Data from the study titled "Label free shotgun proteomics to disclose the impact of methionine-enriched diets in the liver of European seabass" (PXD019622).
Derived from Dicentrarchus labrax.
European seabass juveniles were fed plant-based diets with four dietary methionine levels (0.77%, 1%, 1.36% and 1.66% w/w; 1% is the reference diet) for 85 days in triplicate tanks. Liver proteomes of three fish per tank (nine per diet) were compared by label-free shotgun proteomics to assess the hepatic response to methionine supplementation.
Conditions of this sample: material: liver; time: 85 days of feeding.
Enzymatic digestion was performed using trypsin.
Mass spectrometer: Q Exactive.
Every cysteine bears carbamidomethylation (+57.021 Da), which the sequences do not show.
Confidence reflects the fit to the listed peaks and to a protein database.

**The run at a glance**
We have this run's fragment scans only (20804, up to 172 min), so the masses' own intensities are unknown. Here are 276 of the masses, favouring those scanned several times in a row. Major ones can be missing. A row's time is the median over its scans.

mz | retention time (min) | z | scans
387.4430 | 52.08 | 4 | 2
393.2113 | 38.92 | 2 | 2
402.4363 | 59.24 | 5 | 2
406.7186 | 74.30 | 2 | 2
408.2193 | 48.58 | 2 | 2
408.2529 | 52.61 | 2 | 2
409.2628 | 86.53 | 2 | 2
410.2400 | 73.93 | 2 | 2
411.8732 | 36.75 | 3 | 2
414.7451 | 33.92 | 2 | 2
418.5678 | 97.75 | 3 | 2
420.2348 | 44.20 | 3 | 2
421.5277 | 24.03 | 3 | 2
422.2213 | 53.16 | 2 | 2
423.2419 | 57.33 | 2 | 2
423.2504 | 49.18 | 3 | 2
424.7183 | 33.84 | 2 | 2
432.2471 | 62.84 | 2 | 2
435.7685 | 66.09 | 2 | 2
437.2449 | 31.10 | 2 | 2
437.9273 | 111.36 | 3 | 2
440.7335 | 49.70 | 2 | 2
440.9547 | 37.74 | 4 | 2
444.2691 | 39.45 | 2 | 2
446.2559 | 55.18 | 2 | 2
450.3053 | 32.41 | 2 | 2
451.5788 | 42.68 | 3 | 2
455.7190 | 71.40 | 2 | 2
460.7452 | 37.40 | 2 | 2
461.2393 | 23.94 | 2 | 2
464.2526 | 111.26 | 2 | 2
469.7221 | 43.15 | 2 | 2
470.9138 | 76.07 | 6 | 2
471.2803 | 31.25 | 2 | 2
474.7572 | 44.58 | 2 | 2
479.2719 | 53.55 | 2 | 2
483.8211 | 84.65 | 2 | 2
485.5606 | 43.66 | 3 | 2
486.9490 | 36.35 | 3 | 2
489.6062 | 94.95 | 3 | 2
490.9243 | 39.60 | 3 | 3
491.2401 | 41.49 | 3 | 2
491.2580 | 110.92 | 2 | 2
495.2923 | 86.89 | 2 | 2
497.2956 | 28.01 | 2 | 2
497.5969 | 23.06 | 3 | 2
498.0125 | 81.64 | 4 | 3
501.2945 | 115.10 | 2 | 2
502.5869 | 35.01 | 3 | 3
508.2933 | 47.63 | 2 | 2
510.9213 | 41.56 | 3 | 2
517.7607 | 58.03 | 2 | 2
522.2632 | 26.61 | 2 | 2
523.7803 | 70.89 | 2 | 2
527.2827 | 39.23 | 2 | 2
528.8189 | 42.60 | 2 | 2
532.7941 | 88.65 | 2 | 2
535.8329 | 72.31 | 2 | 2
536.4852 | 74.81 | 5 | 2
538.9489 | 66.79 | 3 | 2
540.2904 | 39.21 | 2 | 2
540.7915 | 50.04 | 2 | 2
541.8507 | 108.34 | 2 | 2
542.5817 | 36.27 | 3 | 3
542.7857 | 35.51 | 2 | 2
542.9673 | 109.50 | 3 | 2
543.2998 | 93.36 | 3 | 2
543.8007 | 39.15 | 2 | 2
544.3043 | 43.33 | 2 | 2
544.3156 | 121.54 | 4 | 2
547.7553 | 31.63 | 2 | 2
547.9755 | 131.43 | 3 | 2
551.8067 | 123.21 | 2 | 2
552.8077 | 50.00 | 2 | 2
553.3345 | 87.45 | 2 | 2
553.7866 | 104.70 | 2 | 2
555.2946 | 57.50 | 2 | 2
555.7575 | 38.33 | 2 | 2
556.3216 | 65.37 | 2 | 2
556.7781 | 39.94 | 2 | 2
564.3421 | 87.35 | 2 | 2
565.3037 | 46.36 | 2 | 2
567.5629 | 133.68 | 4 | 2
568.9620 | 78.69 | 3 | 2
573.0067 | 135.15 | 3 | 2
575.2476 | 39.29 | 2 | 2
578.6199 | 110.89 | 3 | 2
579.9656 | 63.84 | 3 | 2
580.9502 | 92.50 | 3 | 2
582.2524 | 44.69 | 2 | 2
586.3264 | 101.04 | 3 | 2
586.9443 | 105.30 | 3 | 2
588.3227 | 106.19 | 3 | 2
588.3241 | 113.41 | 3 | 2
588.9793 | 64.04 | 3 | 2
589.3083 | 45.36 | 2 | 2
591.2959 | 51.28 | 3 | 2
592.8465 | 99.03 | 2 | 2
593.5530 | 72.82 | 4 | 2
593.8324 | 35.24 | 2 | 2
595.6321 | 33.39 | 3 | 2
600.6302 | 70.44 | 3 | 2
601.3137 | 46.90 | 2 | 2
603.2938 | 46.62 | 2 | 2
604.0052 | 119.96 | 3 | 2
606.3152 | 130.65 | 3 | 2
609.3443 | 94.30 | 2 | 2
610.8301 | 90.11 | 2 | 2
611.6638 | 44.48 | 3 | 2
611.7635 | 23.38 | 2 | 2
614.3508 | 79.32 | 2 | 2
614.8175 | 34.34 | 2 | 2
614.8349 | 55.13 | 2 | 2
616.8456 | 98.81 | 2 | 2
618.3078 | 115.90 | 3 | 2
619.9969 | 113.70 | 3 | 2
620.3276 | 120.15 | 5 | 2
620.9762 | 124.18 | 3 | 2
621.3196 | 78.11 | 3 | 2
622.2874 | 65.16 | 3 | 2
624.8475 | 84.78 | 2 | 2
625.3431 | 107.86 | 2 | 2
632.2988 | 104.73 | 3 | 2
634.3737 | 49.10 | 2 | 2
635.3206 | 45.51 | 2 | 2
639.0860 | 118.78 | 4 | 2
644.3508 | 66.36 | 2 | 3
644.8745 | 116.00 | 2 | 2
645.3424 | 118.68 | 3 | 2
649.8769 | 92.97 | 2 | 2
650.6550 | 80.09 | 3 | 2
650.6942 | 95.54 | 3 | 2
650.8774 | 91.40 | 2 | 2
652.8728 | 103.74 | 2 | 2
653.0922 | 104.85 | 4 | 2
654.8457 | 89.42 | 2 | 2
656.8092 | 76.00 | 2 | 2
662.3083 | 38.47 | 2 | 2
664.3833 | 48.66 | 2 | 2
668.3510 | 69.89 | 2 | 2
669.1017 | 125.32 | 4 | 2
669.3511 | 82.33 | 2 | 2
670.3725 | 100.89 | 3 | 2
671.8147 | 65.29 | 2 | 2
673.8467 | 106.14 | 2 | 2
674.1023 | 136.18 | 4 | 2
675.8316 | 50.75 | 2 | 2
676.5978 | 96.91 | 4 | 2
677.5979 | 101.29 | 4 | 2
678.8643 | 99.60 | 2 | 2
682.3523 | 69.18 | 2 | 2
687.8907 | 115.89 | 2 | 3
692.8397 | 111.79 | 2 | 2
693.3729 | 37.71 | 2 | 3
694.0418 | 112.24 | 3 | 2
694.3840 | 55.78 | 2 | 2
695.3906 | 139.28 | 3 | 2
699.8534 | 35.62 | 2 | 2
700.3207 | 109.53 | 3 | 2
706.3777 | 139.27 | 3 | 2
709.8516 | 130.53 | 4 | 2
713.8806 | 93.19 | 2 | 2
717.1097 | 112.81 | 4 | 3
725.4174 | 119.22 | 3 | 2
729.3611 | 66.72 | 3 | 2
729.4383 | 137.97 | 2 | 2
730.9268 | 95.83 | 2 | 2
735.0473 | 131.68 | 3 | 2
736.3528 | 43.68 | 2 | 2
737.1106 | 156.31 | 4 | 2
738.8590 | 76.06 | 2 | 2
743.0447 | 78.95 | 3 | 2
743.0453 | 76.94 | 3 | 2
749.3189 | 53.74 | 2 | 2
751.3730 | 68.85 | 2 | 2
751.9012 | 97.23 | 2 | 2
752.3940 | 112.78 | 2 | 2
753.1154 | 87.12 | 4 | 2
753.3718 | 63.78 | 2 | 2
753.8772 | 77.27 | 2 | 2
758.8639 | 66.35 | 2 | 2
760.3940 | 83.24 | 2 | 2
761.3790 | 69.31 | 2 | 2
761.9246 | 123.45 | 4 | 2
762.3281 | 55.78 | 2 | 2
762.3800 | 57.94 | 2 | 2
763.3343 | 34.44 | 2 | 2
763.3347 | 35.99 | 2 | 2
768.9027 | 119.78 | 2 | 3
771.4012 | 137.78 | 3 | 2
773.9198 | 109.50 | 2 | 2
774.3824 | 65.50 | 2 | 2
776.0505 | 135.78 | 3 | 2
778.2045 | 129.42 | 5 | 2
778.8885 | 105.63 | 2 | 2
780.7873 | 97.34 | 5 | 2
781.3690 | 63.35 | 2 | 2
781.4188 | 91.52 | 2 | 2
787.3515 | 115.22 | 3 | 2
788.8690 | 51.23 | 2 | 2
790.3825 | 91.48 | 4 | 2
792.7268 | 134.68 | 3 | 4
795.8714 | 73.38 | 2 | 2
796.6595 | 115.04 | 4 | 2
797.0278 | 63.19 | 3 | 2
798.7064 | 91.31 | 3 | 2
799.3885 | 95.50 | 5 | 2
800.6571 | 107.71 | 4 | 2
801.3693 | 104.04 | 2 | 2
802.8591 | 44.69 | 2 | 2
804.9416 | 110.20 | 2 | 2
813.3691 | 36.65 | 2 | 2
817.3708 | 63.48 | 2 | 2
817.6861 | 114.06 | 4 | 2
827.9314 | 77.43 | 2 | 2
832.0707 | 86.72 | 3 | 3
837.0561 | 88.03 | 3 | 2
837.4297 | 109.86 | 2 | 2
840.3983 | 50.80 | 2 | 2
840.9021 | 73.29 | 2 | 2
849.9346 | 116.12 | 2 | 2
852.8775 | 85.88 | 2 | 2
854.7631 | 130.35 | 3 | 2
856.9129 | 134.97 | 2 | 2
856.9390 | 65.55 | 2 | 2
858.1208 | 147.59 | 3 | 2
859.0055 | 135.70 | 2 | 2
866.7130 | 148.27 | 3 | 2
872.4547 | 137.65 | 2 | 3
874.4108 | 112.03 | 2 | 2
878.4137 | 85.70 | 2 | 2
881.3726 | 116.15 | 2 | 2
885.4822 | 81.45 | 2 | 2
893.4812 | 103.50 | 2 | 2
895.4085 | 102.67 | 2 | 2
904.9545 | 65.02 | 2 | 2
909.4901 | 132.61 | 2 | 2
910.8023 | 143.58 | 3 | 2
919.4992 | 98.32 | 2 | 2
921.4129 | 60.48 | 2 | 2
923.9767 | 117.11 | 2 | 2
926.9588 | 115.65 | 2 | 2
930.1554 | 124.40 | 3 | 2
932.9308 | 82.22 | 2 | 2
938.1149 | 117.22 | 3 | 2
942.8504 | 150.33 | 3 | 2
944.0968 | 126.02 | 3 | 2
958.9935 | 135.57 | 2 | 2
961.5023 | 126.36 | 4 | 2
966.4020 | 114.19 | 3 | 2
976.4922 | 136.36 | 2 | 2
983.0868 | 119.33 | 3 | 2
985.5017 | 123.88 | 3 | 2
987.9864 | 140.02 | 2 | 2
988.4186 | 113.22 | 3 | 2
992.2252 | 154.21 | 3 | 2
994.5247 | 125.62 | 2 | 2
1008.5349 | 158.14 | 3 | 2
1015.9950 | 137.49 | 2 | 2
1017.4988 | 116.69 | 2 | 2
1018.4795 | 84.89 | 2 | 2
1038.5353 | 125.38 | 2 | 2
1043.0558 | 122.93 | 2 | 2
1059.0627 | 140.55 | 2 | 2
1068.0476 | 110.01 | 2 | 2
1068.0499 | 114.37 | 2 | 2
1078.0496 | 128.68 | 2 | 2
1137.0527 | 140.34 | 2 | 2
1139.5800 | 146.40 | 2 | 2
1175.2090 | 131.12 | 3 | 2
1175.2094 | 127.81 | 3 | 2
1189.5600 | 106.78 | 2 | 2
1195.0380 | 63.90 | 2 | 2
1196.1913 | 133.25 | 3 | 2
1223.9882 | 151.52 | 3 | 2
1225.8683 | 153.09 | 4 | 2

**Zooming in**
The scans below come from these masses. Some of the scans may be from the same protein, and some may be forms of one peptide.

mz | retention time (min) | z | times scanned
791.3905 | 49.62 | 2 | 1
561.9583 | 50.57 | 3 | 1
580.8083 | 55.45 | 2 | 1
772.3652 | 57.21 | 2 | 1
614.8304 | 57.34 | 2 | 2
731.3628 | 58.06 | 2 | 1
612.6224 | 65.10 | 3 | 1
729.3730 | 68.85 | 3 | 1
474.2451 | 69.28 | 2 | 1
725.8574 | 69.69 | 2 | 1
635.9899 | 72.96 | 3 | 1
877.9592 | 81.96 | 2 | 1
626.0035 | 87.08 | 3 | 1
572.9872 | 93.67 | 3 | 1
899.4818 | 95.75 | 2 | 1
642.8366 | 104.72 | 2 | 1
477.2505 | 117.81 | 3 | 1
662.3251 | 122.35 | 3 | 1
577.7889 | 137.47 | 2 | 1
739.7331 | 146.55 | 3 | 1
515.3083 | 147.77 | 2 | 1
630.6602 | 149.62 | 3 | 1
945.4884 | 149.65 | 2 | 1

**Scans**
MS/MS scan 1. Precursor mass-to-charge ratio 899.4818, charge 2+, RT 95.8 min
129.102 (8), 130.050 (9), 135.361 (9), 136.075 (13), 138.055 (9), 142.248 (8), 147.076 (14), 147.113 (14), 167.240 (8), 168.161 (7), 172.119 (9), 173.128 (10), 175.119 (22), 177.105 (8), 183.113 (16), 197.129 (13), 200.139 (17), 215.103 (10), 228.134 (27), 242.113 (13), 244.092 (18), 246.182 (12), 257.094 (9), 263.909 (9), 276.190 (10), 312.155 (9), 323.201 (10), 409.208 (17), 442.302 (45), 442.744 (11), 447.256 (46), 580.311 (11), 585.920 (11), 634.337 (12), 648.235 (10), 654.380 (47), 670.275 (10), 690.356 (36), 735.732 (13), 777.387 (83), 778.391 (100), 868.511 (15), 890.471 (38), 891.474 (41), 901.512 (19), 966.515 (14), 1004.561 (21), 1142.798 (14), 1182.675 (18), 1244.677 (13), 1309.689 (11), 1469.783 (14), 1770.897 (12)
Peaks accounted for: y1+ +K 147.113, y2+ +V 246.182, y4+ +PV 442.302, y6+ +PD 654.380, y8+ +TL 868.511, y12+ 1182.675, y15+ +GTE 1469.783, b2+ +NL 228.134, y1-H2O+ 129.102, b3-NH3+ 312.155, a2+ 200.139, prec-H2O++ 890.471, int. EGG 244.092, int. PDPV 409.208
Hits:
* NLTGTEGGSITLPDPVVK [0.90]
Protein: Ig-like domain-containing protein (A0A8P4GAN8)

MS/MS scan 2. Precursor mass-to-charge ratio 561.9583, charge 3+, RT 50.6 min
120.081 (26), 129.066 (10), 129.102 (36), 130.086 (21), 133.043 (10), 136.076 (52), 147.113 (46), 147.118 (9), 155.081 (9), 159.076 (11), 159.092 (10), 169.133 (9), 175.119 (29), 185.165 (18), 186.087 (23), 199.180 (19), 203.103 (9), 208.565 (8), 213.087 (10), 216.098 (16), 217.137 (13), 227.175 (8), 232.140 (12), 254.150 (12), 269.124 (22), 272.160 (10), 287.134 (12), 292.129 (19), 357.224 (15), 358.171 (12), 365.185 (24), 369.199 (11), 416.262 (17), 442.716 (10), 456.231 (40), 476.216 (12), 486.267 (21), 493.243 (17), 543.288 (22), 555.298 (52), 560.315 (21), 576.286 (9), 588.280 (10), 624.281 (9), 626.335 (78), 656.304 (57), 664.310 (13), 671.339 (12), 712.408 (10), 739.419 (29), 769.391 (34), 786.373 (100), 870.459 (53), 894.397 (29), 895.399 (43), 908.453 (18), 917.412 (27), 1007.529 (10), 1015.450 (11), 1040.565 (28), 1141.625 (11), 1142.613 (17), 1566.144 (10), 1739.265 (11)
Peaks accounted for: y1+ +R 175.119, y2+ +G 232.140, y3+ +H 369.199, y4+ +S 456.231, y5+ +V 555.298, y6+ +A 626.335, y7+ +L 739.419, y8+ +M 870.459, y10+ +GL 1040.565, b2+ +AS 159.076, b3+ +Q 287.134, b4+ +A 358.171, b3-H2O+ 269.124, int. TGL-H2O 254.150, int. TGL 272.160
Hits:
* ASQAGQTGLMLAVSHGR [0.99]
Protein: KN motif and ankyrin repeat domains 1a (kank1a, A0A8C4NVT8)
Further peaks fit a co-eluting peptide: RTVEGQDMLYQSMK/3 at m/z 562.60, with y1+ 147.113, b3+ 357.224, y3+ 365.185, b4+ 486.267, y4+ 493.243, b5+ 543.288, y5+ 656.304, y6+ 769.391, b7+ 786.373, b8+ 917.412, y8+ 1015.450

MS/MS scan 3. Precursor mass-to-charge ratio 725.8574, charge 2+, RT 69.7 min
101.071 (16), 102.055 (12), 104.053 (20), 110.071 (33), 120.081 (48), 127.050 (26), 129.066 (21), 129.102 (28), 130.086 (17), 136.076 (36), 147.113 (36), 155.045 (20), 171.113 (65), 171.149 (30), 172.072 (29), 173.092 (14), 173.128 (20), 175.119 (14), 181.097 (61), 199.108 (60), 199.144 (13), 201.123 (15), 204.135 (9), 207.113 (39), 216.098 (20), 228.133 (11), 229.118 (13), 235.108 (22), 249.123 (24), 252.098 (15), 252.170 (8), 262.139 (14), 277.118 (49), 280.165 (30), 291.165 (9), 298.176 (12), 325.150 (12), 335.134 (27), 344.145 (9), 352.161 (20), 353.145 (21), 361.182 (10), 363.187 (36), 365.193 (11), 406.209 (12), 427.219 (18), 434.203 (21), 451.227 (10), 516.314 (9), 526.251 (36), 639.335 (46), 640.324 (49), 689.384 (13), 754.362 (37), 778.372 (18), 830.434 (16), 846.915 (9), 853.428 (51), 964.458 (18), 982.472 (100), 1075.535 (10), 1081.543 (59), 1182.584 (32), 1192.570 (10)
Peaks accounted for: y1+ +K 147.113, y2+ +D 262.139, y3+ +T 363.187, y4+ +Y 526.251, y5+ +L 639.335, y6+ +D 754.362, y7+ +V 853.428, y7++ 427.219, y8+ +E 982.472, y9+ +V 1081.543, y10+ +T 1182.584, y11++ +P 640.324, b2+ +GN 172.072, y1-H2O+ 129.102, y1-NH3+ 130.086, y8-H2O+ 964.458, b2-NH3+ 155.045, b3-NH3+ 252.098, b4-H2O+ 352.161, b4-NH3+ 353.145, b5-H2O+ 451.227, int. PT-CO 171.113, int. TV-CO 173.128, int. PT-H2O 181.097, int. PT 199.108, int. TV 201.123, int. VE 229.118, int. PTV-H2O 280.165, int. PTV 298.176, int. EVD 344.145, E immonium 102.055, Y immonium 136.076
Hits:
* GNPTVEVDLYTDK [0.99]
Protein: phosphopyruvate hydratase (A0A8C4I3K0)

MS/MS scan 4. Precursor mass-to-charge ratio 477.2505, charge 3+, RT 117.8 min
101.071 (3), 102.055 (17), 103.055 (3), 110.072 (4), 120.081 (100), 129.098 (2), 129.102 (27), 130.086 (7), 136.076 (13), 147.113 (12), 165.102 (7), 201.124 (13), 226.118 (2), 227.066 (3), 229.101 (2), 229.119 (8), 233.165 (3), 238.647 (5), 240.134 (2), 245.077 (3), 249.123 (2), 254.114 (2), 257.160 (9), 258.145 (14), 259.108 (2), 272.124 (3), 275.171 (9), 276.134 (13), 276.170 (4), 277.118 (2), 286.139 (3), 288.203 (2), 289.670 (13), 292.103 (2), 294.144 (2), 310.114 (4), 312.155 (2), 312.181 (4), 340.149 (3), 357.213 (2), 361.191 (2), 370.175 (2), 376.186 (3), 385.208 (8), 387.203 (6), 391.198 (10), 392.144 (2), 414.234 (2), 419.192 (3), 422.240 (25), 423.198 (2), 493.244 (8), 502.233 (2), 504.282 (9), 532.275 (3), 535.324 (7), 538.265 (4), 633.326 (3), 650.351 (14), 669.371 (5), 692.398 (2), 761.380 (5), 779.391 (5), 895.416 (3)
Peaks accounted for: y1+ +K 147.113, y2+ +Q 275.171, y3+ +F 422.240, y4+ +I 535.324, y5+ +D 650.351, y6+ +E 779.391, b2+ +FK 276.170, b3+ +D 391.198, b4+ +I 504.282, b7+ +FED 895.416, y1-H2O+ 129.102, y1-NH3+ 130.086, y2-H2O+ 257.160, y2-NH3+ 258.145, y5-NH3+ 633.326, y6-H2O+ 761.380, int. DI-CO 201.124, int. ED-H2O 227.066, int. DI 229.119, int. ED 245.077, int. FE-CO 249.123, int. FE-H2O 259.108, int. FQ 276.134, int. FE 277.118, int. KDI 357.213, int. DIF 376.186, int. FED 392.144, Q immonium 101.071, E immonium 102.055, F immonium 120.081
Hits:
* FKDIFEDIFQK [0.99]
Protein: a variant or close relative of Isocitrate dehydrogenase [NADP] (LOC127351665, A0A8P4KP57)

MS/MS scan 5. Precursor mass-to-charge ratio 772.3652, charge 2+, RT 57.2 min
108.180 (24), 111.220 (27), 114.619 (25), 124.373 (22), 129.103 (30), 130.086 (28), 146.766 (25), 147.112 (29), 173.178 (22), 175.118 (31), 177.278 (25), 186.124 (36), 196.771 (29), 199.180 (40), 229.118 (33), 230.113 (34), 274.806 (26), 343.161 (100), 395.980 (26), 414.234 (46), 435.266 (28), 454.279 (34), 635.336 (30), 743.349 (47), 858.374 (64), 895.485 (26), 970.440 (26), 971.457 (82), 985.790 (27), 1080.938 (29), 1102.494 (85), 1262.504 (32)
Peaks accounted for: y1+ +K 147.112, y4+ +GHI 454.279, y6+ +CE 743.349, y7+ +D 858.374, y8+ +L 971.457, y9+ +M 1102.494, b2+ +LD 229.118, b3+ +N 343.161, y1-H2O+ 129.103, y1-NH3+ 130.086
Hits:
* LDNVMLDCEGHIK [0.99]
Protein: Protein kinase C (prkcaa, A0A8C4HHG7)

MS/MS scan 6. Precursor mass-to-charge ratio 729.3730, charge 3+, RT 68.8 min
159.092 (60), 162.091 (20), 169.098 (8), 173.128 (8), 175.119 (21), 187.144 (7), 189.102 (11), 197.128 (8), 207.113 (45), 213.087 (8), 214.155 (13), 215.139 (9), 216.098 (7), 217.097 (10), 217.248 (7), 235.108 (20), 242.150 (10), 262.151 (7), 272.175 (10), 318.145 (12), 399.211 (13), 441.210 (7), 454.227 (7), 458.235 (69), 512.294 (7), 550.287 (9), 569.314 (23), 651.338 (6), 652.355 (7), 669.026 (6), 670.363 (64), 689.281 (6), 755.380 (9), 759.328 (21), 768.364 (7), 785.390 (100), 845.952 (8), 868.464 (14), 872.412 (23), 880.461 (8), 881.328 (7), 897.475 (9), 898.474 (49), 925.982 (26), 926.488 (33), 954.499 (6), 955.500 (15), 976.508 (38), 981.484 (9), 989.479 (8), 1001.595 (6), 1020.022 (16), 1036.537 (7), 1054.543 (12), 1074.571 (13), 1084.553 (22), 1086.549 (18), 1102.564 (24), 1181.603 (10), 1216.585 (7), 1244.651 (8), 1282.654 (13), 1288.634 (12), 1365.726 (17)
Peaks accounted for: y1+ +R 175.119, y2+ +S 262.151, y3+ +H 399.211, y4+ +I 512.294, y5+ +G 569.314, y6+ +T 670.363, y7+ +D 785.390, y8+ +I 898.474, y9+ +W 1084.553, y12+ +PAI 1365.726, y16++ 897.475, y17++ +G 925.982, y18++ +T 976.508, y18+++ 651.338, y19++ +S 1020.022, b2+ +FS 235.108, b10+ 989.479, b11+ +I 1102.564, b12+ +W 1288.634, y6-H2O+ 652.355, y7-NH3+ 768.364, y8-H2O+ 880.461, b2-H2O+ 217.097, b3-H2O+ 318.145, a2+ 207.113, a11+ 1074.571, int. PA 169.098, int. TN 216.098, W immonium 159.092, y17++ isotope 926.488
Hits:
* FSTGGTNRPAIWIDTGIHSR [0.99]
Protein: Carboxypeptidase A1 (cpa5, A0A8C4HYF2)

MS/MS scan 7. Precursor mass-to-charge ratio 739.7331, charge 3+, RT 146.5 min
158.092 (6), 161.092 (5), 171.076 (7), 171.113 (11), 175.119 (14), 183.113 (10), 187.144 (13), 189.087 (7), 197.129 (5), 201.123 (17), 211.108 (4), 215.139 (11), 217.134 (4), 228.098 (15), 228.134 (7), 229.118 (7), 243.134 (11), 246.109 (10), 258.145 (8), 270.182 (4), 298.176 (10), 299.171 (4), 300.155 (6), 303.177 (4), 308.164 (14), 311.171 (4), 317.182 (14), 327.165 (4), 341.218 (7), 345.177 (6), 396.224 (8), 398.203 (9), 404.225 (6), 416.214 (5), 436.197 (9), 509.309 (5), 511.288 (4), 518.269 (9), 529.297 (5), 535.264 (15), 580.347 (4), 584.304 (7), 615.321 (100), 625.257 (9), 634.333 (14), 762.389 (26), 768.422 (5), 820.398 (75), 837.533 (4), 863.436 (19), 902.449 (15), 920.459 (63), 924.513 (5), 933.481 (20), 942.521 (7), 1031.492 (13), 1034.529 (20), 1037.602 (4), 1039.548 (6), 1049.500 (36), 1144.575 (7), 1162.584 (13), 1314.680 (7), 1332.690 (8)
Peaks accounted for: y1+ +R 175.119, y3+ +GA 303.177, y4+ +T 404.225, y5+ +N 518.269, y6+ +P 615.321, y6++ 308.164, y7+ +F 762.389, y8+ +T 863.436, y9+ +G 920.459, y10+ +E 1049.500, y11+ +L 1162.584, y13+ +GL 1332.690, b2+ +ST 189.087, b3+ +G 246.109, b4+ +V 345.177, b5+ +A 416.214, b6+ +L 529.297, b11+ 942.521, y1-NH3+ 158.092, y9-H2O+ 902.449, y10-H2O+ 1031.492, y11-H2O+ 1144.575, y13-H2O+ 1314.680, b2-H2O+ 171.076, b3-H2O+ 228.098, b4-H2O+ 327.165, b5-H2O+ 398.203, b6-H2O+ 511.288, b9-H2O+ 768.422, b11-H2O+ 924.513, b12-H2O+ 1037.602, a2+ 161.092, a4+ 317.182, int. VA 171.113, int. LS-H2O 183.113, int. LS 201.123, int. LE-CO 215.139, int. GVA 228.134, int. LE 243.134, int. TGV 258.145, int. VAV 270.182, int. LEG 300.155, int. GVAL 341.218
Hits:
* STGVALSVAVGLLEGTFPNTGAR [0.99]
Protein: Protein transport protein SEC23 (sec23b, A0A8C4IDX6)

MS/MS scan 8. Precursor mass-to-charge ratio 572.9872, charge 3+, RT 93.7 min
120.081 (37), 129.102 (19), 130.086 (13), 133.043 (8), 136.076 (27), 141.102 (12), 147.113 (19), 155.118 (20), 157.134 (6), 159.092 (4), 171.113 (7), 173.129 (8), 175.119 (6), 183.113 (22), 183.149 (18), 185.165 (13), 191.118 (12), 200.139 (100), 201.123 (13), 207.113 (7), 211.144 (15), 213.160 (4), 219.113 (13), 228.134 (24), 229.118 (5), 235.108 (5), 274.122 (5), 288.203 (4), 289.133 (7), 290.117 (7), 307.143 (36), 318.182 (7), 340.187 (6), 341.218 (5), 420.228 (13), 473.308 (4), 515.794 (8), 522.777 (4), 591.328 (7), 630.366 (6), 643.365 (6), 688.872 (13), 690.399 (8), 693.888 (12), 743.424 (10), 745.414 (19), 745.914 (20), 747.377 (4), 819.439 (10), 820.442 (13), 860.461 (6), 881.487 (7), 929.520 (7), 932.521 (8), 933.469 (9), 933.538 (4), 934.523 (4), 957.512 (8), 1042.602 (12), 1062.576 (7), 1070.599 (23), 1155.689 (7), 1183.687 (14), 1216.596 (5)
Peaks accounted for: y1+ +K 147.113, y2+ +C 307.143, y3+ +L 420.228, y5+ +PI 630.366, y8+ +FRE 1062.576, y12++ 688.872, y13++ +L 745.414, b2+ +NI 228.134, b3+ +L 341.218, y1-H2O+ 129.102, y1-NH3+ 130.086, y2-H2O+ 289.133, y2-NH3+ 290.117, a2+ 200.139, int. EPI 340.187, F immonium 120.081, C(cam) immonium 133.043, y13++ isotope 745.914
Hits:
* NILGGTVFREPILCK [0.50]
* NILGGTVFREPIICK [0.50]
I/L variants: identical fragment masses.
Protein: Isocitrate dehydrogenase [NADP] (LOC127351665, A0A8P4KP57)

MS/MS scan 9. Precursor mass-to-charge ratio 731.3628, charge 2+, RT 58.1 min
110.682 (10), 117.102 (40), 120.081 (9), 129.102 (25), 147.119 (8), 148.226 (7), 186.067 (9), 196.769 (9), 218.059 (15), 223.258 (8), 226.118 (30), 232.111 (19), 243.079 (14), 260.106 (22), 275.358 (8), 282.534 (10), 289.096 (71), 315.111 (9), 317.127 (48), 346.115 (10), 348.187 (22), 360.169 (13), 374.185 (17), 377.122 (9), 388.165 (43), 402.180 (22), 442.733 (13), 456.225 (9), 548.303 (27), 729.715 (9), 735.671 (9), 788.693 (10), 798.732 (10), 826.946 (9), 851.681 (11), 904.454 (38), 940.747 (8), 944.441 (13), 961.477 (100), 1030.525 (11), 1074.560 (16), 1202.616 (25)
Peaks accounted for: y3+ +NSK 348.187, y5+ +SL 548.303, y8+ +PCV 904.454, y9+ +G 961.477, y10+ +I 1074.560, y12+ +GA 1202.616, b2+ +VC 260.106, b3+ +G 317.127, b4+ +A 388.165, y1-H2O+ 129.102, y9-NH3+ 944.441, a2+ 232.111, a4+ 360.169, int. CG 218.059, int. CGA 289.096, int. GPC 315.111, int. CGAI 402.180
Hits:
* VCGAIGPCVSLNSK [0.99]
Protein: Protein transport protein SEC23 (sec23b, A0A8C4IDX6)

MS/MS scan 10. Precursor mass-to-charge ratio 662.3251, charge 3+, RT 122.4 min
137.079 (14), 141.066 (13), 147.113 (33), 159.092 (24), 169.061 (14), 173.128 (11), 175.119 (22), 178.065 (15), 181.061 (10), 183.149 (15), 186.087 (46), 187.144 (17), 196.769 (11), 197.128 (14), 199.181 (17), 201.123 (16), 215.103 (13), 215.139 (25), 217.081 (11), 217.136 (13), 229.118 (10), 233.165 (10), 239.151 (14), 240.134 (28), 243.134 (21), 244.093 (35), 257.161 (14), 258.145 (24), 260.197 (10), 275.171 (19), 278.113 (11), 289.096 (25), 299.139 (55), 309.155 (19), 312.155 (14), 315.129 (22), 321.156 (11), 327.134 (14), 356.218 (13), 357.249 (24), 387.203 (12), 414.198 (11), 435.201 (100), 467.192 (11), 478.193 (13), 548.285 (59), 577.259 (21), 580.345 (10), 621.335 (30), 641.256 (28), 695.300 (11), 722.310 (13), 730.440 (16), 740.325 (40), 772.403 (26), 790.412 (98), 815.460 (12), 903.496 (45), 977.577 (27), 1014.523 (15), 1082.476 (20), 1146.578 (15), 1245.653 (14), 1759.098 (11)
Peaks accounted for: y1+ +K 147.113, y2+ +Q 275.171, y3+ +C 435.201, y4+ +L 548.285, y6+ +EL 790.412, y7+ +I 903.496, y9+ +DQ 1146.578, y10+ +V 1245.653, b2+ +YY 327.134, b6+ 641.256, b7+ +V 740.325, b10+ +VDQ 1082.476, y2-H2O+ 257.161, y2-NH3+ 258.145, y6-H2O+ 772.403, y8-NH3+ 1014.523, b7-H2O+ 722.310, a2+ 299.139, int. GGA 186.087, int. EV-CO 201.123, int. VD 215.103, int. IE-CO 215.139, int. EV 229.118, int. IE 243.134, int. DQ 244.093, int. YGG 278.113, int. CQ 289.096, int. GGAE 315.129, int. IEL 356.218, int. LLC 387.203
Hits:
* YYGGAEVVDQIELLCQK [0.99]
Protein: Serine hydroxymethyltransferase (SHMT2, E6ZF77)

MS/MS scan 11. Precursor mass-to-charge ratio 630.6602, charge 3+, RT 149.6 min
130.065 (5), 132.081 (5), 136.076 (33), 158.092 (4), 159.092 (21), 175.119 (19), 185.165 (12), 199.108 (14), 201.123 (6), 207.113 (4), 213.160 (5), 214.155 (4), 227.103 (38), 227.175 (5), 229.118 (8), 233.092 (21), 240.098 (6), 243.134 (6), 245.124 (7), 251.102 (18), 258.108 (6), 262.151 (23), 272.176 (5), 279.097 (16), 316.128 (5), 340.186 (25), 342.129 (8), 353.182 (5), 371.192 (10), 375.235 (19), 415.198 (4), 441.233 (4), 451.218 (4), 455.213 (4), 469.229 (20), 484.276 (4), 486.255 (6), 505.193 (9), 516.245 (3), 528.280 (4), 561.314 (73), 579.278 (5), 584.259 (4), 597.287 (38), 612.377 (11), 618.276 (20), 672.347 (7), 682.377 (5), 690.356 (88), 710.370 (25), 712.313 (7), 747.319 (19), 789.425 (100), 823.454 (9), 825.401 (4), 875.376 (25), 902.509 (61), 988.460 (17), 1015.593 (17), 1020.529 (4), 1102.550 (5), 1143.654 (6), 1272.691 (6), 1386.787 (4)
Peaks accounted for: y1+ +R 175.119, y2+ +S 262.151, y3+ +I 375.235, y4+ +W 561.314, y5+ +E 690.356, y6+ +V 789.425, y7+ +L 902.509, y8+ +I 1015.593, y9+ +Q 1143.654, y10+ +E 1272.691, b2+ +YD 279.097, b4+ +PE 505.193, b5+ +L 618.276, b6+ +E 747.319, b7+ +Q 875.376, b8+ +I 988.460, y1-NH3+ 158.092, y2-NH3+ 245.124, y5-H2O+ 672.347, a2+ 251.102, int. LV-CO 185.165, int. PE-CO 199.108, int. IS 201.123, int. LV 213.160, int. PE 227.103, int. IL 227.175, int. VE 229.118, int. EQ-H2O 240.098, int. EL 243.134, int. EQ 258.108, int. EW 316.128, int. PEL 340.186, int. DPE 342.129, int. LEQ-H2O 353.182, int. LEQ 371.192, int. VEW 415.198, int. DPEL 455.213, int. PELE 469.229, int. LEQI 484.276, int. EWIS 516.245, int. LVEW 528.280, int. PELEQ 597.287, int. PELEQI 710.370, Y immonium 136.076, W immonium 159.092
Hits:
* YDPELEQILVEWISR [0.99]
Protein: Transgelin (tagln, A0A8P4GMC9)

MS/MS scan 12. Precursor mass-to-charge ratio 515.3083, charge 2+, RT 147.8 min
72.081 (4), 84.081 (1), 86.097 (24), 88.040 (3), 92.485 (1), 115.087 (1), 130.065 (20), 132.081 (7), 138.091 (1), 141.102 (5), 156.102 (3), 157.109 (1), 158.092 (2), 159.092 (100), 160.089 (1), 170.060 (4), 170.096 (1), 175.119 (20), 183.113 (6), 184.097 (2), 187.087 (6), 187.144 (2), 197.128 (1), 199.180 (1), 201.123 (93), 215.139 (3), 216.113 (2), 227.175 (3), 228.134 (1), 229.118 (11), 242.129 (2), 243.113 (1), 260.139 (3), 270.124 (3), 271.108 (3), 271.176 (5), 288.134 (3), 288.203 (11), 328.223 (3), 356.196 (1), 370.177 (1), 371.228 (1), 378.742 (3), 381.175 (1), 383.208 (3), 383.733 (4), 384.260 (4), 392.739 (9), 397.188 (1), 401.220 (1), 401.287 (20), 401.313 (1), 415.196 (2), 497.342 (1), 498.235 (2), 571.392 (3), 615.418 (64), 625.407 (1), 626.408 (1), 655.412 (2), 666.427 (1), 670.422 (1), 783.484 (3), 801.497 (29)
Peaks accounted for: y1+ +R 175.119, y2+ +L 288.203, y3+ +L 401.287, y5+ +TL 615.418, y6+ +W 801.497, b2+ +DL 229.118, b3+ +W 415.196, y1-H2O+ 157.109, y1-NH3+ 158.092, y2-NH3+ 271.176, y3-NH3+ 384.260, y4-NH3+ 497.342, y6-H2O+ 783.484, y6-NH3++ 392.739, b3-H2O+ 397.188, b4-H2O+ 498.235, a1+ 88.040, a2+ 201.123, int. TL-CO 187.144, int. TL-H2O 197.128, int. LL-CO 199.180, int. TL 215.139, int. LL 227.175, int. WT-CO 260.139, int. WT-H2O 270.124, int. WT 288.134, int. TLL 328.223, int. LWT-H2O 383.208, int. LWT 401.220, L/I immonium 86.097, W immonium 159.092
Hits:
* DLWTLLLR [0.98]
Protein: Molybdopterin synthase sulfur carrier subunit (MOCS2, A0A8C4GHV1)

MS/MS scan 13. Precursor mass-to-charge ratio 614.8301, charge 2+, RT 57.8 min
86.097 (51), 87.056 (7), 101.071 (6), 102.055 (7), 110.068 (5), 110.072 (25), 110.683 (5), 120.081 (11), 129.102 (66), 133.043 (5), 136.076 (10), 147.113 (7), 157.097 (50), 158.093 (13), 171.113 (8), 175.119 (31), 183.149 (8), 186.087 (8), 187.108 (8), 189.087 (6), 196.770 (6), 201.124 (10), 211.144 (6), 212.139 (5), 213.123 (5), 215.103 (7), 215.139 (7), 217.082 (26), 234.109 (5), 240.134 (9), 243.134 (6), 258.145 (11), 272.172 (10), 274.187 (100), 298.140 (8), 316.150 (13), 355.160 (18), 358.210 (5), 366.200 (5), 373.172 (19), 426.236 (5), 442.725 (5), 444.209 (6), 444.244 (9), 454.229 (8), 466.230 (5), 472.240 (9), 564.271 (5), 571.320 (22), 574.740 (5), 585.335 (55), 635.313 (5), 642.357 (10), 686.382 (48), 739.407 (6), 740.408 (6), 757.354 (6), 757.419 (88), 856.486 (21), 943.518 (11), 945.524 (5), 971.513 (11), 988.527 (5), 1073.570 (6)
Peaks accounted for: y1+ +R 175.119, y2+ +V 274.187, y5+ +PVD 585.335, y6+ +T 686.382, y7+ +A 757.419, y8+ +V 856.486, y9+ +D 971.513, b2+ +GV 157.097, b3+ +T 258.145, b4+ +D 373.172, b5+ +V 472.240, y1-NH3+ 158.093, y7-H2O+ 739.407, b3-H2O+ 240.134, b4-H2O+ 355.160, b5-H2O+ 454.229, a2+ 129.102, a5+ 444.244, int. VA 171.113, int. DV-CO 187.108, int. TD-CO 189.087, int. VT 201.124, int. DV 215.103, int. TD 217.082, int. VTD-H2O 298.140, int. VTD 316.150
Hits:
* GVTDVATPVDVR [0.99]
Protein: Carboxypeptidase A1 (cpa5, A0A8C4HYF2)

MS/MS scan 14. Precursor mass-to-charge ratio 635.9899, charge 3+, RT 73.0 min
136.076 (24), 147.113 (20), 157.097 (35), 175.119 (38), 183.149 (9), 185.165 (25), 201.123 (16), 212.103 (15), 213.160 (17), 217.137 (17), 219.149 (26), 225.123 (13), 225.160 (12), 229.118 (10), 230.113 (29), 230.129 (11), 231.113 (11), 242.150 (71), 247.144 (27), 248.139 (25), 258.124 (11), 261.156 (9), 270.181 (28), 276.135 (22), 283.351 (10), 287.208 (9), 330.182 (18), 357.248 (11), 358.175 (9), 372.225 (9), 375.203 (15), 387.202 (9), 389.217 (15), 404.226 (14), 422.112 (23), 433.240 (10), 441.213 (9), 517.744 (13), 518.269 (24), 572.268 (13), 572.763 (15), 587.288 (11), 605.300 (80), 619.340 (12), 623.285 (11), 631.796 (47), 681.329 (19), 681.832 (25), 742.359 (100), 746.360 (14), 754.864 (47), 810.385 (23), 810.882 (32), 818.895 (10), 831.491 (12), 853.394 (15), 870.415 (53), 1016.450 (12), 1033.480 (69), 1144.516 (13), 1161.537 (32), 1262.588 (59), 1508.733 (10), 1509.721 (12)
Peaks accounted for: y1+ +R 175.119, y3+ +TQ 404.226, y4+ +N 518.269, y5+ +S 605.300, y6+ +H 742.359, y7+ +Q 870.415, y8+ +Y 1033.480, y9+ +Q 1161.537, y10+ +T 1262.588, y10++ 631.796, y11++ +V 681.329, y12+ +F 1508.733, y12++ 754.864, y13++ +Q 818.895, b2+ +GV 157.097, b3+ +I 270.181, y3-NH3+ 387.202, y5-H2O+ 587.288, y7-NH3+ 853.394, y8-NH3+ 1016.450, y9-NH3+ 1144.516, y9-H2O++ 572.268, y9-NH3++ 572.763, y10-NH3++ 623.285, y12-NH3++ 746.360, y13-NH3++ 810.385, int. VI-CO 185.165, int. VT 201.123, int. TQ-H2O 212.103, int. VI 213.160, int. FV-CO 219.149, int. TQ 230.113, int. IQ 242.150, int. FV 247.144, int. QF-CO 248.139, int. QF 276.135, int. QFV 375.203, int. IQF 389.217, Y immonium 136.076, y11++ isotope 681.832, y13-NH3++ isotope 810.882
Hits:
* GVIQFVTQYQHSNTQR [0.99]
Protein: Protein transport protein SEC23 (sec23b, A0A8C4IDX6)

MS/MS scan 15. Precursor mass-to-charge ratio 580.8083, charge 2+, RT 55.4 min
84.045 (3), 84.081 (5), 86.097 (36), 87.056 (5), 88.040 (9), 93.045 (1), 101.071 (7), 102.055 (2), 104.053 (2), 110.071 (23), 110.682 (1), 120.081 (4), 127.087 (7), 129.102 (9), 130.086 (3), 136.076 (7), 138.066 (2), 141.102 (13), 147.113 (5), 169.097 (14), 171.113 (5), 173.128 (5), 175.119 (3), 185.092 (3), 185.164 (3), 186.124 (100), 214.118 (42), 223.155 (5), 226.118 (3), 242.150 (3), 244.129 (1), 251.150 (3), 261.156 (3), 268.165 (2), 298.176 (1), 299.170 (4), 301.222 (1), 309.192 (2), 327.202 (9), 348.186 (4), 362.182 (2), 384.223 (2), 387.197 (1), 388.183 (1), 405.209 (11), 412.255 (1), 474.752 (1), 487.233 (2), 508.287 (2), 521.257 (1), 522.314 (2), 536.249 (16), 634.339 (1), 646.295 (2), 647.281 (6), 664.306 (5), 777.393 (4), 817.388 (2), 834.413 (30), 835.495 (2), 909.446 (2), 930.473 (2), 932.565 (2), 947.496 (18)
Peaks accounted for: y1+ +K 147.113, y2+ +N 261.156, y3+ +S 348.186, y4+ +G 405.209, y5+ +M 536.249, y6+ +Q 664.306, y7+ +L 777.393, y8+ +G 834.413, y9+ +I 947.496, b2+ +NV 214.118, b3+ +I 327.202, b4+ +G 384.223, y1-H2O+ 129.102, y1-NH3+ 130.086, y2-NH3+ 244.129, y4-H2O+ 387.197, y4-NH3+ 388.183, y6-H2O+ 646.295, y6-NH3+ 647.281, y8-NH3+ 817.388, y9-NH3+ 930.473, b3-H2O+ 309.192, a1+ 87.056, a2+ 186.124, int. IG 171.113, int. LQ 242.150, int. GLQ 299.170, int. IGLQ 412.255, Q-NH3 immonium 84.045, K-NH3 immonium 84.081, L/I immonium 86.097, Q immonium 101.071, M immonium 104.053
Hits:
* NVIGLQMGSNK [0.99]
Protein: Transgelin (tagln, A0A8P4GMC9)

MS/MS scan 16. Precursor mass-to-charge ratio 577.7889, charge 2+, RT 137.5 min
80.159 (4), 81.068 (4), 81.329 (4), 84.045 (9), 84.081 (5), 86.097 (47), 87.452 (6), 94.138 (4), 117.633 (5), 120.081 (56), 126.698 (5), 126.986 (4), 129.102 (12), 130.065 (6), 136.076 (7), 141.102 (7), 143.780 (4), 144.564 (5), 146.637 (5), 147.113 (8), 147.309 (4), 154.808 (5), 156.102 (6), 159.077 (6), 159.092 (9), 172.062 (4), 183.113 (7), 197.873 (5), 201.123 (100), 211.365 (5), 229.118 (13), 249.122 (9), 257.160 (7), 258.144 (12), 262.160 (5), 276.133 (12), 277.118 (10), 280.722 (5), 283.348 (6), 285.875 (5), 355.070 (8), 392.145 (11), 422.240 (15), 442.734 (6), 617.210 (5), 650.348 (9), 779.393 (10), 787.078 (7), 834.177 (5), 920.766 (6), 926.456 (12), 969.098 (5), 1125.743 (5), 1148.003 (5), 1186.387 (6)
Against scan 4, this peptide measures about 275.17 Da lighter. Recurring here: scan 4's y1+, y3+, y5+ and y6+. Moved by the same mass: that scan's b4+ to 229.118 (b2+ here).
Peaks accounted for: y1+ +K 147.113, y3+ +FQ 422.240, y5+ +DI 650.348, y6+ +E 779.393, y7+ +F 926.456, b2+ +DI 229.118, y1-H2O+ 129.102, y2-H2O+ 257.160, y2-NH3+ 258.144, a2+ 201.123, int. FE-CO 249.122, int. FQ 276.133, int. FE 277.118, int. FED 392.145, E-H2O immonium 84.045, K-NH3 immonium 84.081, L/I immonium 86.097, F immonium 120.081
Hits:
* DIFEDIFQK [0.99]
Protein: a variant or close relative of Isocitrate dehydrogenase [NADP] (LOC127351665, A0A8P4KP57)

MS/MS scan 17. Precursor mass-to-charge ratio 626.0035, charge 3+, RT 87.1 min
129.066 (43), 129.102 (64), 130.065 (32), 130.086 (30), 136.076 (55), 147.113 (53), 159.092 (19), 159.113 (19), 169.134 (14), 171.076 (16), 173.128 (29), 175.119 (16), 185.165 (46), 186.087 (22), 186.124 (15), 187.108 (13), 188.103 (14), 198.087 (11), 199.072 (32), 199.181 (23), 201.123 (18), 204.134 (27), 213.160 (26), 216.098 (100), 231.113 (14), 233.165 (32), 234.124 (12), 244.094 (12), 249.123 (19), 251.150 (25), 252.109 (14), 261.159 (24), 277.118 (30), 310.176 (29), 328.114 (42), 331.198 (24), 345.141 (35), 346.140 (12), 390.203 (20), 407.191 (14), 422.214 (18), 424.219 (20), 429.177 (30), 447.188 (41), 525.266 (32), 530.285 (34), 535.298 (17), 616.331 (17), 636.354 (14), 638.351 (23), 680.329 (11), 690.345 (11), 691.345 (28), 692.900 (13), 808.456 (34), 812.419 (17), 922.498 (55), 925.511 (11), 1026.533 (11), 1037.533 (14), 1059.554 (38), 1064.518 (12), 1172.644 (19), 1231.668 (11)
Peaks accounted for: y1+ +K 147.113, y2+ +Y 310.176, y3+ +N 424.219, y4+ +T 525.266, y5+ +I 638.351, y7+ +GI 808.456, y8+ +N 922.498, y9+ +H 1059.554, y9++ 530.285, y10+ +I 1172.644, y11++ +V 636.354, y12++ +I 692.900, b2+ +TN 216.098, b3+ +E 345.141, y1-H2O+ 129.102, y1-NH3+ 130.086, y3-NH3+ 407.191, b2-H2O+ 198.087, b2-NH3+ 199.072, b3-NH3+ 328.114, a2+ 188.103, int. IV-CO 185.165, int. IV 213.160, int. FI-CO 233.165, int. NE 244.094, int. EF-CO 249.123, int. IH 251.150, int. HN 252.109, int. FI 261.159, int. EF 277.118, int. EFI 390.203, int. IHNG 422.214, Y immonium 136.076
Hits:
* TNEFIVIHNGIITNYK [0.99]
Protein: glutamine--fructose-6-phosphate transaminase (isomerizing) (A0A8P4K3S6)

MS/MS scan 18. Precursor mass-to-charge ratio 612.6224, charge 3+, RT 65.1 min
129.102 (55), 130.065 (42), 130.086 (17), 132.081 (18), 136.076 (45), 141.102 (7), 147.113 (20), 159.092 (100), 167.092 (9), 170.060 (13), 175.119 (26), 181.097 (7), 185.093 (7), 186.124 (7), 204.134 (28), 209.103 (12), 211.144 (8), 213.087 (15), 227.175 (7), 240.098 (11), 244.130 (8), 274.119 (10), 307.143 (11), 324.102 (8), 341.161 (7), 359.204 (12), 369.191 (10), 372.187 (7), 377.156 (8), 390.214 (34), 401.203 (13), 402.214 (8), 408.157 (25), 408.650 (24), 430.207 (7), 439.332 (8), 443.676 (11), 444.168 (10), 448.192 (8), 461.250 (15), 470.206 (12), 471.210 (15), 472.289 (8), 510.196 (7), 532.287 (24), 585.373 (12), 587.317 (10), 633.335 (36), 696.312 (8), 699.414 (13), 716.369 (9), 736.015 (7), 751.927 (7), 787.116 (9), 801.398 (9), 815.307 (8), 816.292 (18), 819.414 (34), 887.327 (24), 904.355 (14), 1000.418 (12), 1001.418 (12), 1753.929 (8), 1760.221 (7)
Peaks accounted for: y1+ +K 147.113, y2+ +G 204.134, y3+ +W 390.214, y4+ +A 461.250, y5+ +A 532.287, y6+ +T 633.335, y7+ +W 819.414, b8+ 904.355, y1-H2O+ 129.102, y1-NH3+ 130.086, y2-H2O+ 186.124, y7-H2O+ 801.398, y7-H2O++ 401.203, b2-H2O+ 240.098, b3-H2O+ 377.156, b4-H2O+ 448.192, b7-H2O+ 815.307, b7-NH3+ 816.292, b7-H2O++ 408.157, b7-NH3++ 408.650, b8-NH3+ 887.327, b8-H2O++ 443.676, b8-NH3++ 444.168, b9-NH3+ 1000.418, int. HA 209.103, int. TAA 244.130, int. WTAA 430.207, W immonium 159.092, b9-NH3+ isotope 1001.418
Hits:
* QEHAHDDAIWTAAWGK [0.99]
Protein: Superkiller complex protein 8 (skic8, A0A8C4IHG8)

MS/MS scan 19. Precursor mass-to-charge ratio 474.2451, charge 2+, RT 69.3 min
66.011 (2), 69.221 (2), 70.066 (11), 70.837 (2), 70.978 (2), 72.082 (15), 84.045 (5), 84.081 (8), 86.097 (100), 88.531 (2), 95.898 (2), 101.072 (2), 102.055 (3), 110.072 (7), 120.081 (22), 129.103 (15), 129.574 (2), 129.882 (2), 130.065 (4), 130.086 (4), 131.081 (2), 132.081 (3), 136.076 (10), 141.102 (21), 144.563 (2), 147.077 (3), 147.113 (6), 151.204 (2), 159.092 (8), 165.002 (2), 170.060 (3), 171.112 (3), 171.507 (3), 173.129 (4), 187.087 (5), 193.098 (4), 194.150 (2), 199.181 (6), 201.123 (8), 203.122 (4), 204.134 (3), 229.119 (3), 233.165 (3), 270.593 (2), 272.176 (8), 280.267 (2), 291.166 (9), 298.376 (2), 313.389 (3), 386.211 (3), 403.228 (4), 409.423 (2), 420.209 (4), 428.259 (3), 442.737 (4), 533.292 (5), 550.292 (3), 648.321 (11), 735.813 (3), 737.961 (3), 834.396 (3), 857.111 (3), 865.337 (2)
Peaks accounted for: y1+ +K 147.113, y2+ +G 204.134, y3+ +S 291.166, y4+ +E 420.209, y5+ +L 533.292, y6+ +D 648.321, y7+ +W 834.396, y1-H2O+ 129.103, y1-NH3+ 130.086, a2+ 272.176, int. DL-CO 201.123, int. DL 229.119, E-H2O immonium 84.045, K-NH3 immonium 84.081, L/I immonium 86.097, E immonium 102.055, W immonium 159.092
Hits:
* LWDLESGK [0.99]
Protein: Superkiller complex protein 8 (skic8, A0A8C4IHG8)

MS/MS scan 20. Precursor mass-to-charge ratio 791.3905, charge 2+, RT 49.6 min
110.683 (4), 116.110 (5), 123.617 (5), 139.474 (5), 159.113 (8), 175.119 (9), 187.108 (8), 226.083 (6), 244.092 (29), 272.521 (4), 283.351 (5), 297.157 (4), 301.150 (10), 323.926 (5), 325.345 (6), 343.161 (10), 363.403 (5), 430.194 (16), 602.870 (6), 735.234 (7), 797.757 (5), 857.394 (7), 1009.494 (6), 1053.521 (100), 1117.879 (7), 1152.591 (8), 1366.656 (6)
Peaks accounted for: y1+ +R 175.119, y7+ 857.394, y9+ +PV 1053.521, y10+ +V 1152.591, b2+ +SV 187.108, b3+ +N 301.150, b4+ +E 430.194, a2+ 159.113, int. NE-H2O 226.083, int. NE 244.092, int. VNE 343.161
Hits:
* SVNEVPVYTTTESR [0.90]
Protein: FinTRIM family, member 82 (ftr82, A0A8P4GAA8)

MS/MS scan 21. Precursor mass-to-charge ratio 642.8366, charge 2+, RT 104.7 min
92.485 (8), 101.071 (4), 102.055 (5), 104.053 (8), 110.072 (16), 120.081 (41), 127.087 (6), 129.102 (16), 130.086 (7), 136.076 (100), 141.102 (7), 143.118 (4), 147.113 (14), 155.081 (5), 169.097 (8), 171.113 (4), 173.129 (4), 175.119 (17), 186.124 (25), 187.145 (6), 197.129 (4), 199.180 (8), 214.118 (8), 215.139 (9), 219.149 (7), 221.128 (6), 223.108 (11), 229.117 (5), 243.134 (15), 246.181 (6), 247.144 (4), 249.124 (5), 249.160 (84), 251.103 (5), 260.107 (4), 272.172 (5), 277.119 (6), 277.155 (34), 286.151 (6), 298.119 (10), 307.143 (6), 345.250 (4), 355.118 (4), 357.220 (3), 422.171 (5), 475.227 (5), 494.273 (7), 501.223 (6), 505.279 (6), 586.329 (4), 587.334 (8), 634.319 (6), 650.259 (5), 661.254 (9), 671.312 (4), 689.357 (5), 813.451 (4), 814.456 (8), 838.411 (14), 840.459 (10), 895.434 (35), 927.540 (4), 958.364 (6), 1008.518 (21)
Peaks accounted for: y1+ +K 147.113, y2+ +V 246.181, y3+ +V 345.250, y4+ +C 505.279, y5+ +E 634.319, y7+ +GF 838.411, y8+ +G 895.434, y9+ +L 1008.518, b2+ +YL 277.155, y1-H2O+ 129.102, y1-NH3+ 130.086, a2+ 249.160, int. LG-CO 143.118, int. LG 171.113, int. FE-CO 249.124, int. CV 260.107, int. FE 277.119, E immonium 102.055, F immonium 120.081, Y immonium 136.076
Hits:
* YLLGGFECVVK [0.99]
Protein: Eukaryotic translation initiation factor 5 (eif5, A0A8C4DTQ0)

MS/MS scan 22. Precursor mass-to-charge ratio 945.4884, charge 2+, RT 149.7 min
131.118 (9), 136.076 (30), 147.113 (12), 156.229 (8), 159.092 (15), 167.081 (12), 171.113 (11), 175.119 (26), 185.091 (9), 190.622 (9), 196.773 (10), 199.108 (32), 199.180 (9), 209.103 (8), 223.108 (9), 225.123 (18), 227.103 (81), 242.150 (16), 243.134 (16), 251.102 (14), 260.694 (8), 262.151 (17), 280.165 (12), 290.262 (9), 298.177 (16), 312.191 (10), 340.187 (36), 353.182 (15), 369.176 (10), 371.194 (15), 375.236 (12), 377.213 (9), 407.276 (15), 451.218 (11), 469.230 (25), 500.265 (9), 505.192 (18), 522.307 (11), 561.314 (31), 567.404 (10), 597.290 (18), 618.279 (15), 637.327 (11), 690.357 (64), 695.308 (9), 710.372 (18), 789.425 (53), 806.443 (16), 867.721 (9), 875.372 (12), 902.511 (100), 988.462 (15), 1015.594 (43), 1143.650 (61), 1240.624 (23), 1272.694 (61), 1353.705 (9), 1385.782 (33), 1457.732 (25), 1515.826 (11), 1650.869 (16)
Same neutral mass as scan 11, at another charge and at about the same time. The peaks in common include that scan's y3+, y4+, y5+, y6+, y7+, y8+, y9+ and y10+.
Peaks accounted for: y1+ +R 175.119, y2+ +S 262.151, y3+ +I 375.236, y4+ +W 561.314, y5+ +E 690.357, y6+ +V 789.425, y7+ +L 902.511, y8+ +I 1015.594, y9+ +Q 1143.650, y10+ +E 1272.694, y11+ +L 1385.782, y13++ +PE 806.443, b4+ 505.192, b5+ +L 618.279, b7+ +EQ 875.372, b8+ +I 988.462, a2+ 251.102, int. PE-CO 199.108, int. EL-H2O 225.123, int. PE 227.103, int. QI 242.150, int. EL 243.134, int. PEL 340.187, int. LEQ-H2O 353.182, int. LEQ 371.194, int. PELE 469.230, int. PELEQ 597.290, int. PELEQI 710.372, Y immonium 136.076, W immonium 159.092
Hits:
* YDPELEQILVEWISR [0.99]
Protein: Transgelin (tagln, A0A8P4GMC9)

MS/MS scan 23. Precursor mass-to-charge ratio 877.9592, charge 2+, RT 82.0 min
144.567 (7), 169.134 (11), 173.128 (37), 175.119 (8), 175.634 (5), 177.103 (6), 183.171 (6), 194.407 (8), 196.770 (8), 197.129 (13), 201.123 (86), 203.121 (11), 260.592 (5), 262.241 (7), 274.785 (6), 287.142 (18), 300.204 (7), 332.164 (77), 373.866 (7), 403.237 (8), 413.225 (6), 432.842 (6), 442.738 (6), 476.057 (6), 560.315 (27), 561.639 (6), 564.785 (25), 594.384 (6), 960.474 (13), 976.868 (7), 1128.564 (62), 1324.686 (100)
Peaks accounted for: y1+ +R 175.119, y5+ 560.315, y9+ 960.474, y11+ +PA 1128.564, y11++ 564.785, y13+ +PV 1324.686, b2+ +TV 201.123, b3+ +M 332.164, b4-H2O+ 413.225, a2+ 173.128, int. VP-CO 169.134, int. VP 197.129
Hits:
* TVMVPVPAGVEDGQTVR [0.90]
Protein: DnaJ homolog subfamily A member 3, mitochondrial (dnaja3a, A0A8C4GUG4)

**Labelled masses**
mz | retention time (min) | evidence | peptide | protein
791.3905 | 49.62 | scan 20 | SVNEVPVYTTTESR | ftr82
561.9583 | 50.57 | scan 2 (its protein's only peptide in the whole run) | ASQAGQTGLMLAVSHGR | kank1a (rests on one peptide)
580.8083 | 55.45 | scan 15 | NVIGLQMGSNK | tagln
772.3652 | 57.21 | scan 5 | LDNVMLDCEGHIK | prkcaa
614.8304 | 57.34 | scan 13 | GVTDVATPVDVR | cpa5
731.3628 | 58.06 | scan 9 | VCGAIGPCVSLNSK | sec23b
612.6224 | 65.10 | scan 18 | QEHAHDDAIWTAAWGK | skic8
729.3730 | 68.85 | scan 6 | FSTGGTNRPAIWIDTGIHSR | cpa5
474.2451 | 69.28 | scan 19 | LWDLESGK | skic8
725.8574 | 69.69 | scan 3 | GNPTVEVDLYTDK | phosphopyruvate hydratase (A0A8C4I3K0)
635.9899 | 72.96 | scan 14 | GVIQFVTQYQHSNTQR | sec23b
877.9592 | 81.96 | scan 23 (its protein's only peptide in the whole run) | TVMVPVPAGVEDGQTVR | dnaja3a (rests on one peptide)
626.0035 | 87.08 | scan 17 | TNEFIVIHNGIITNYK | glutamine--fructose-6-phosphate transaminase (isomerizing) (A0A8P4K3S6)
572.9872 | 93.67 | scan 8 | NILGGTVFREPILCK (I or L uncertain) | Isocitrate dehydrogenase [NADP] (A0A8P4KP57)
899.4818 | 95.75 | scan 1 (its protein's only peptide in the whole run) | NLTGTEGGSITLPDPVVK | Ig-like domain-containing protein (A0A8P4GAN8) (rests on one peptide)
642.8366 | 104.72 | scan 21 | YLLGGFECVVK | eif5
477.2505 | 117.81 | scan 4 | FKDIFEDIFQK | a variant or close relative of Isocitrate dehydrogenase [NADP] (A0A8P4KP57)
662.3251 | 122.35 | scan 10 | YYGGAEVVDQIELLCQK | SHMT2
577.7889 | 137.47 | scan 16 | DIFEDIFQK | a variant or close relative of Isocitrate dehydrogenase [NADP] (A0A8P4KP57)
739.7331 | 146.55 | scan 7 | STGVALSVAVGLLEGTFPNTGAR | sec23b
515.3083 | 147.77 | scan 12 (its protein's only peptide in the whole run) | DLWTLLLR | MOCS2 (rests on one peptide)
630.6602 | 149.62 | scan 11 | YDPELEQILVEWISR | tagln
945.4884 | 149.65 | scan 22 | YDPELEQILVEWISR | tagln

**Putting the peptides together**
- Scans 4, 8 and 16: 3 peptides of Isocitrate dehydrogenase [NADP] (LOC127351665, A0A8P4KP57) or of its close relatives.
- Scans 6 and 13: 2 peptides of Carboxypeptidase A1 (cpa5, A0A8C4HYF2). These scans cover residues 56-67 and 165-184 of its 422 residues.
- Scans 7, 9 and 14: 3 peptides of Protein transport protein SEC23 (sec23b, A0A8C4IDX6). These scans cover residues 264-286, 417-430 and 478-493 of its 766 residues.
- Scans 11, 15 and 22: 2 peptides of Transgelin (tagln, A0A8P4GMC9). These scans cover residues 116-130 and 265-275 of its 291 residues.
- Scans 18 and 19: 2 peptides of Superkiller complex protein 8 (skic8, A0A8C4IHG8). These scans cover residues 11-26 and 90-97 of its 305 residues.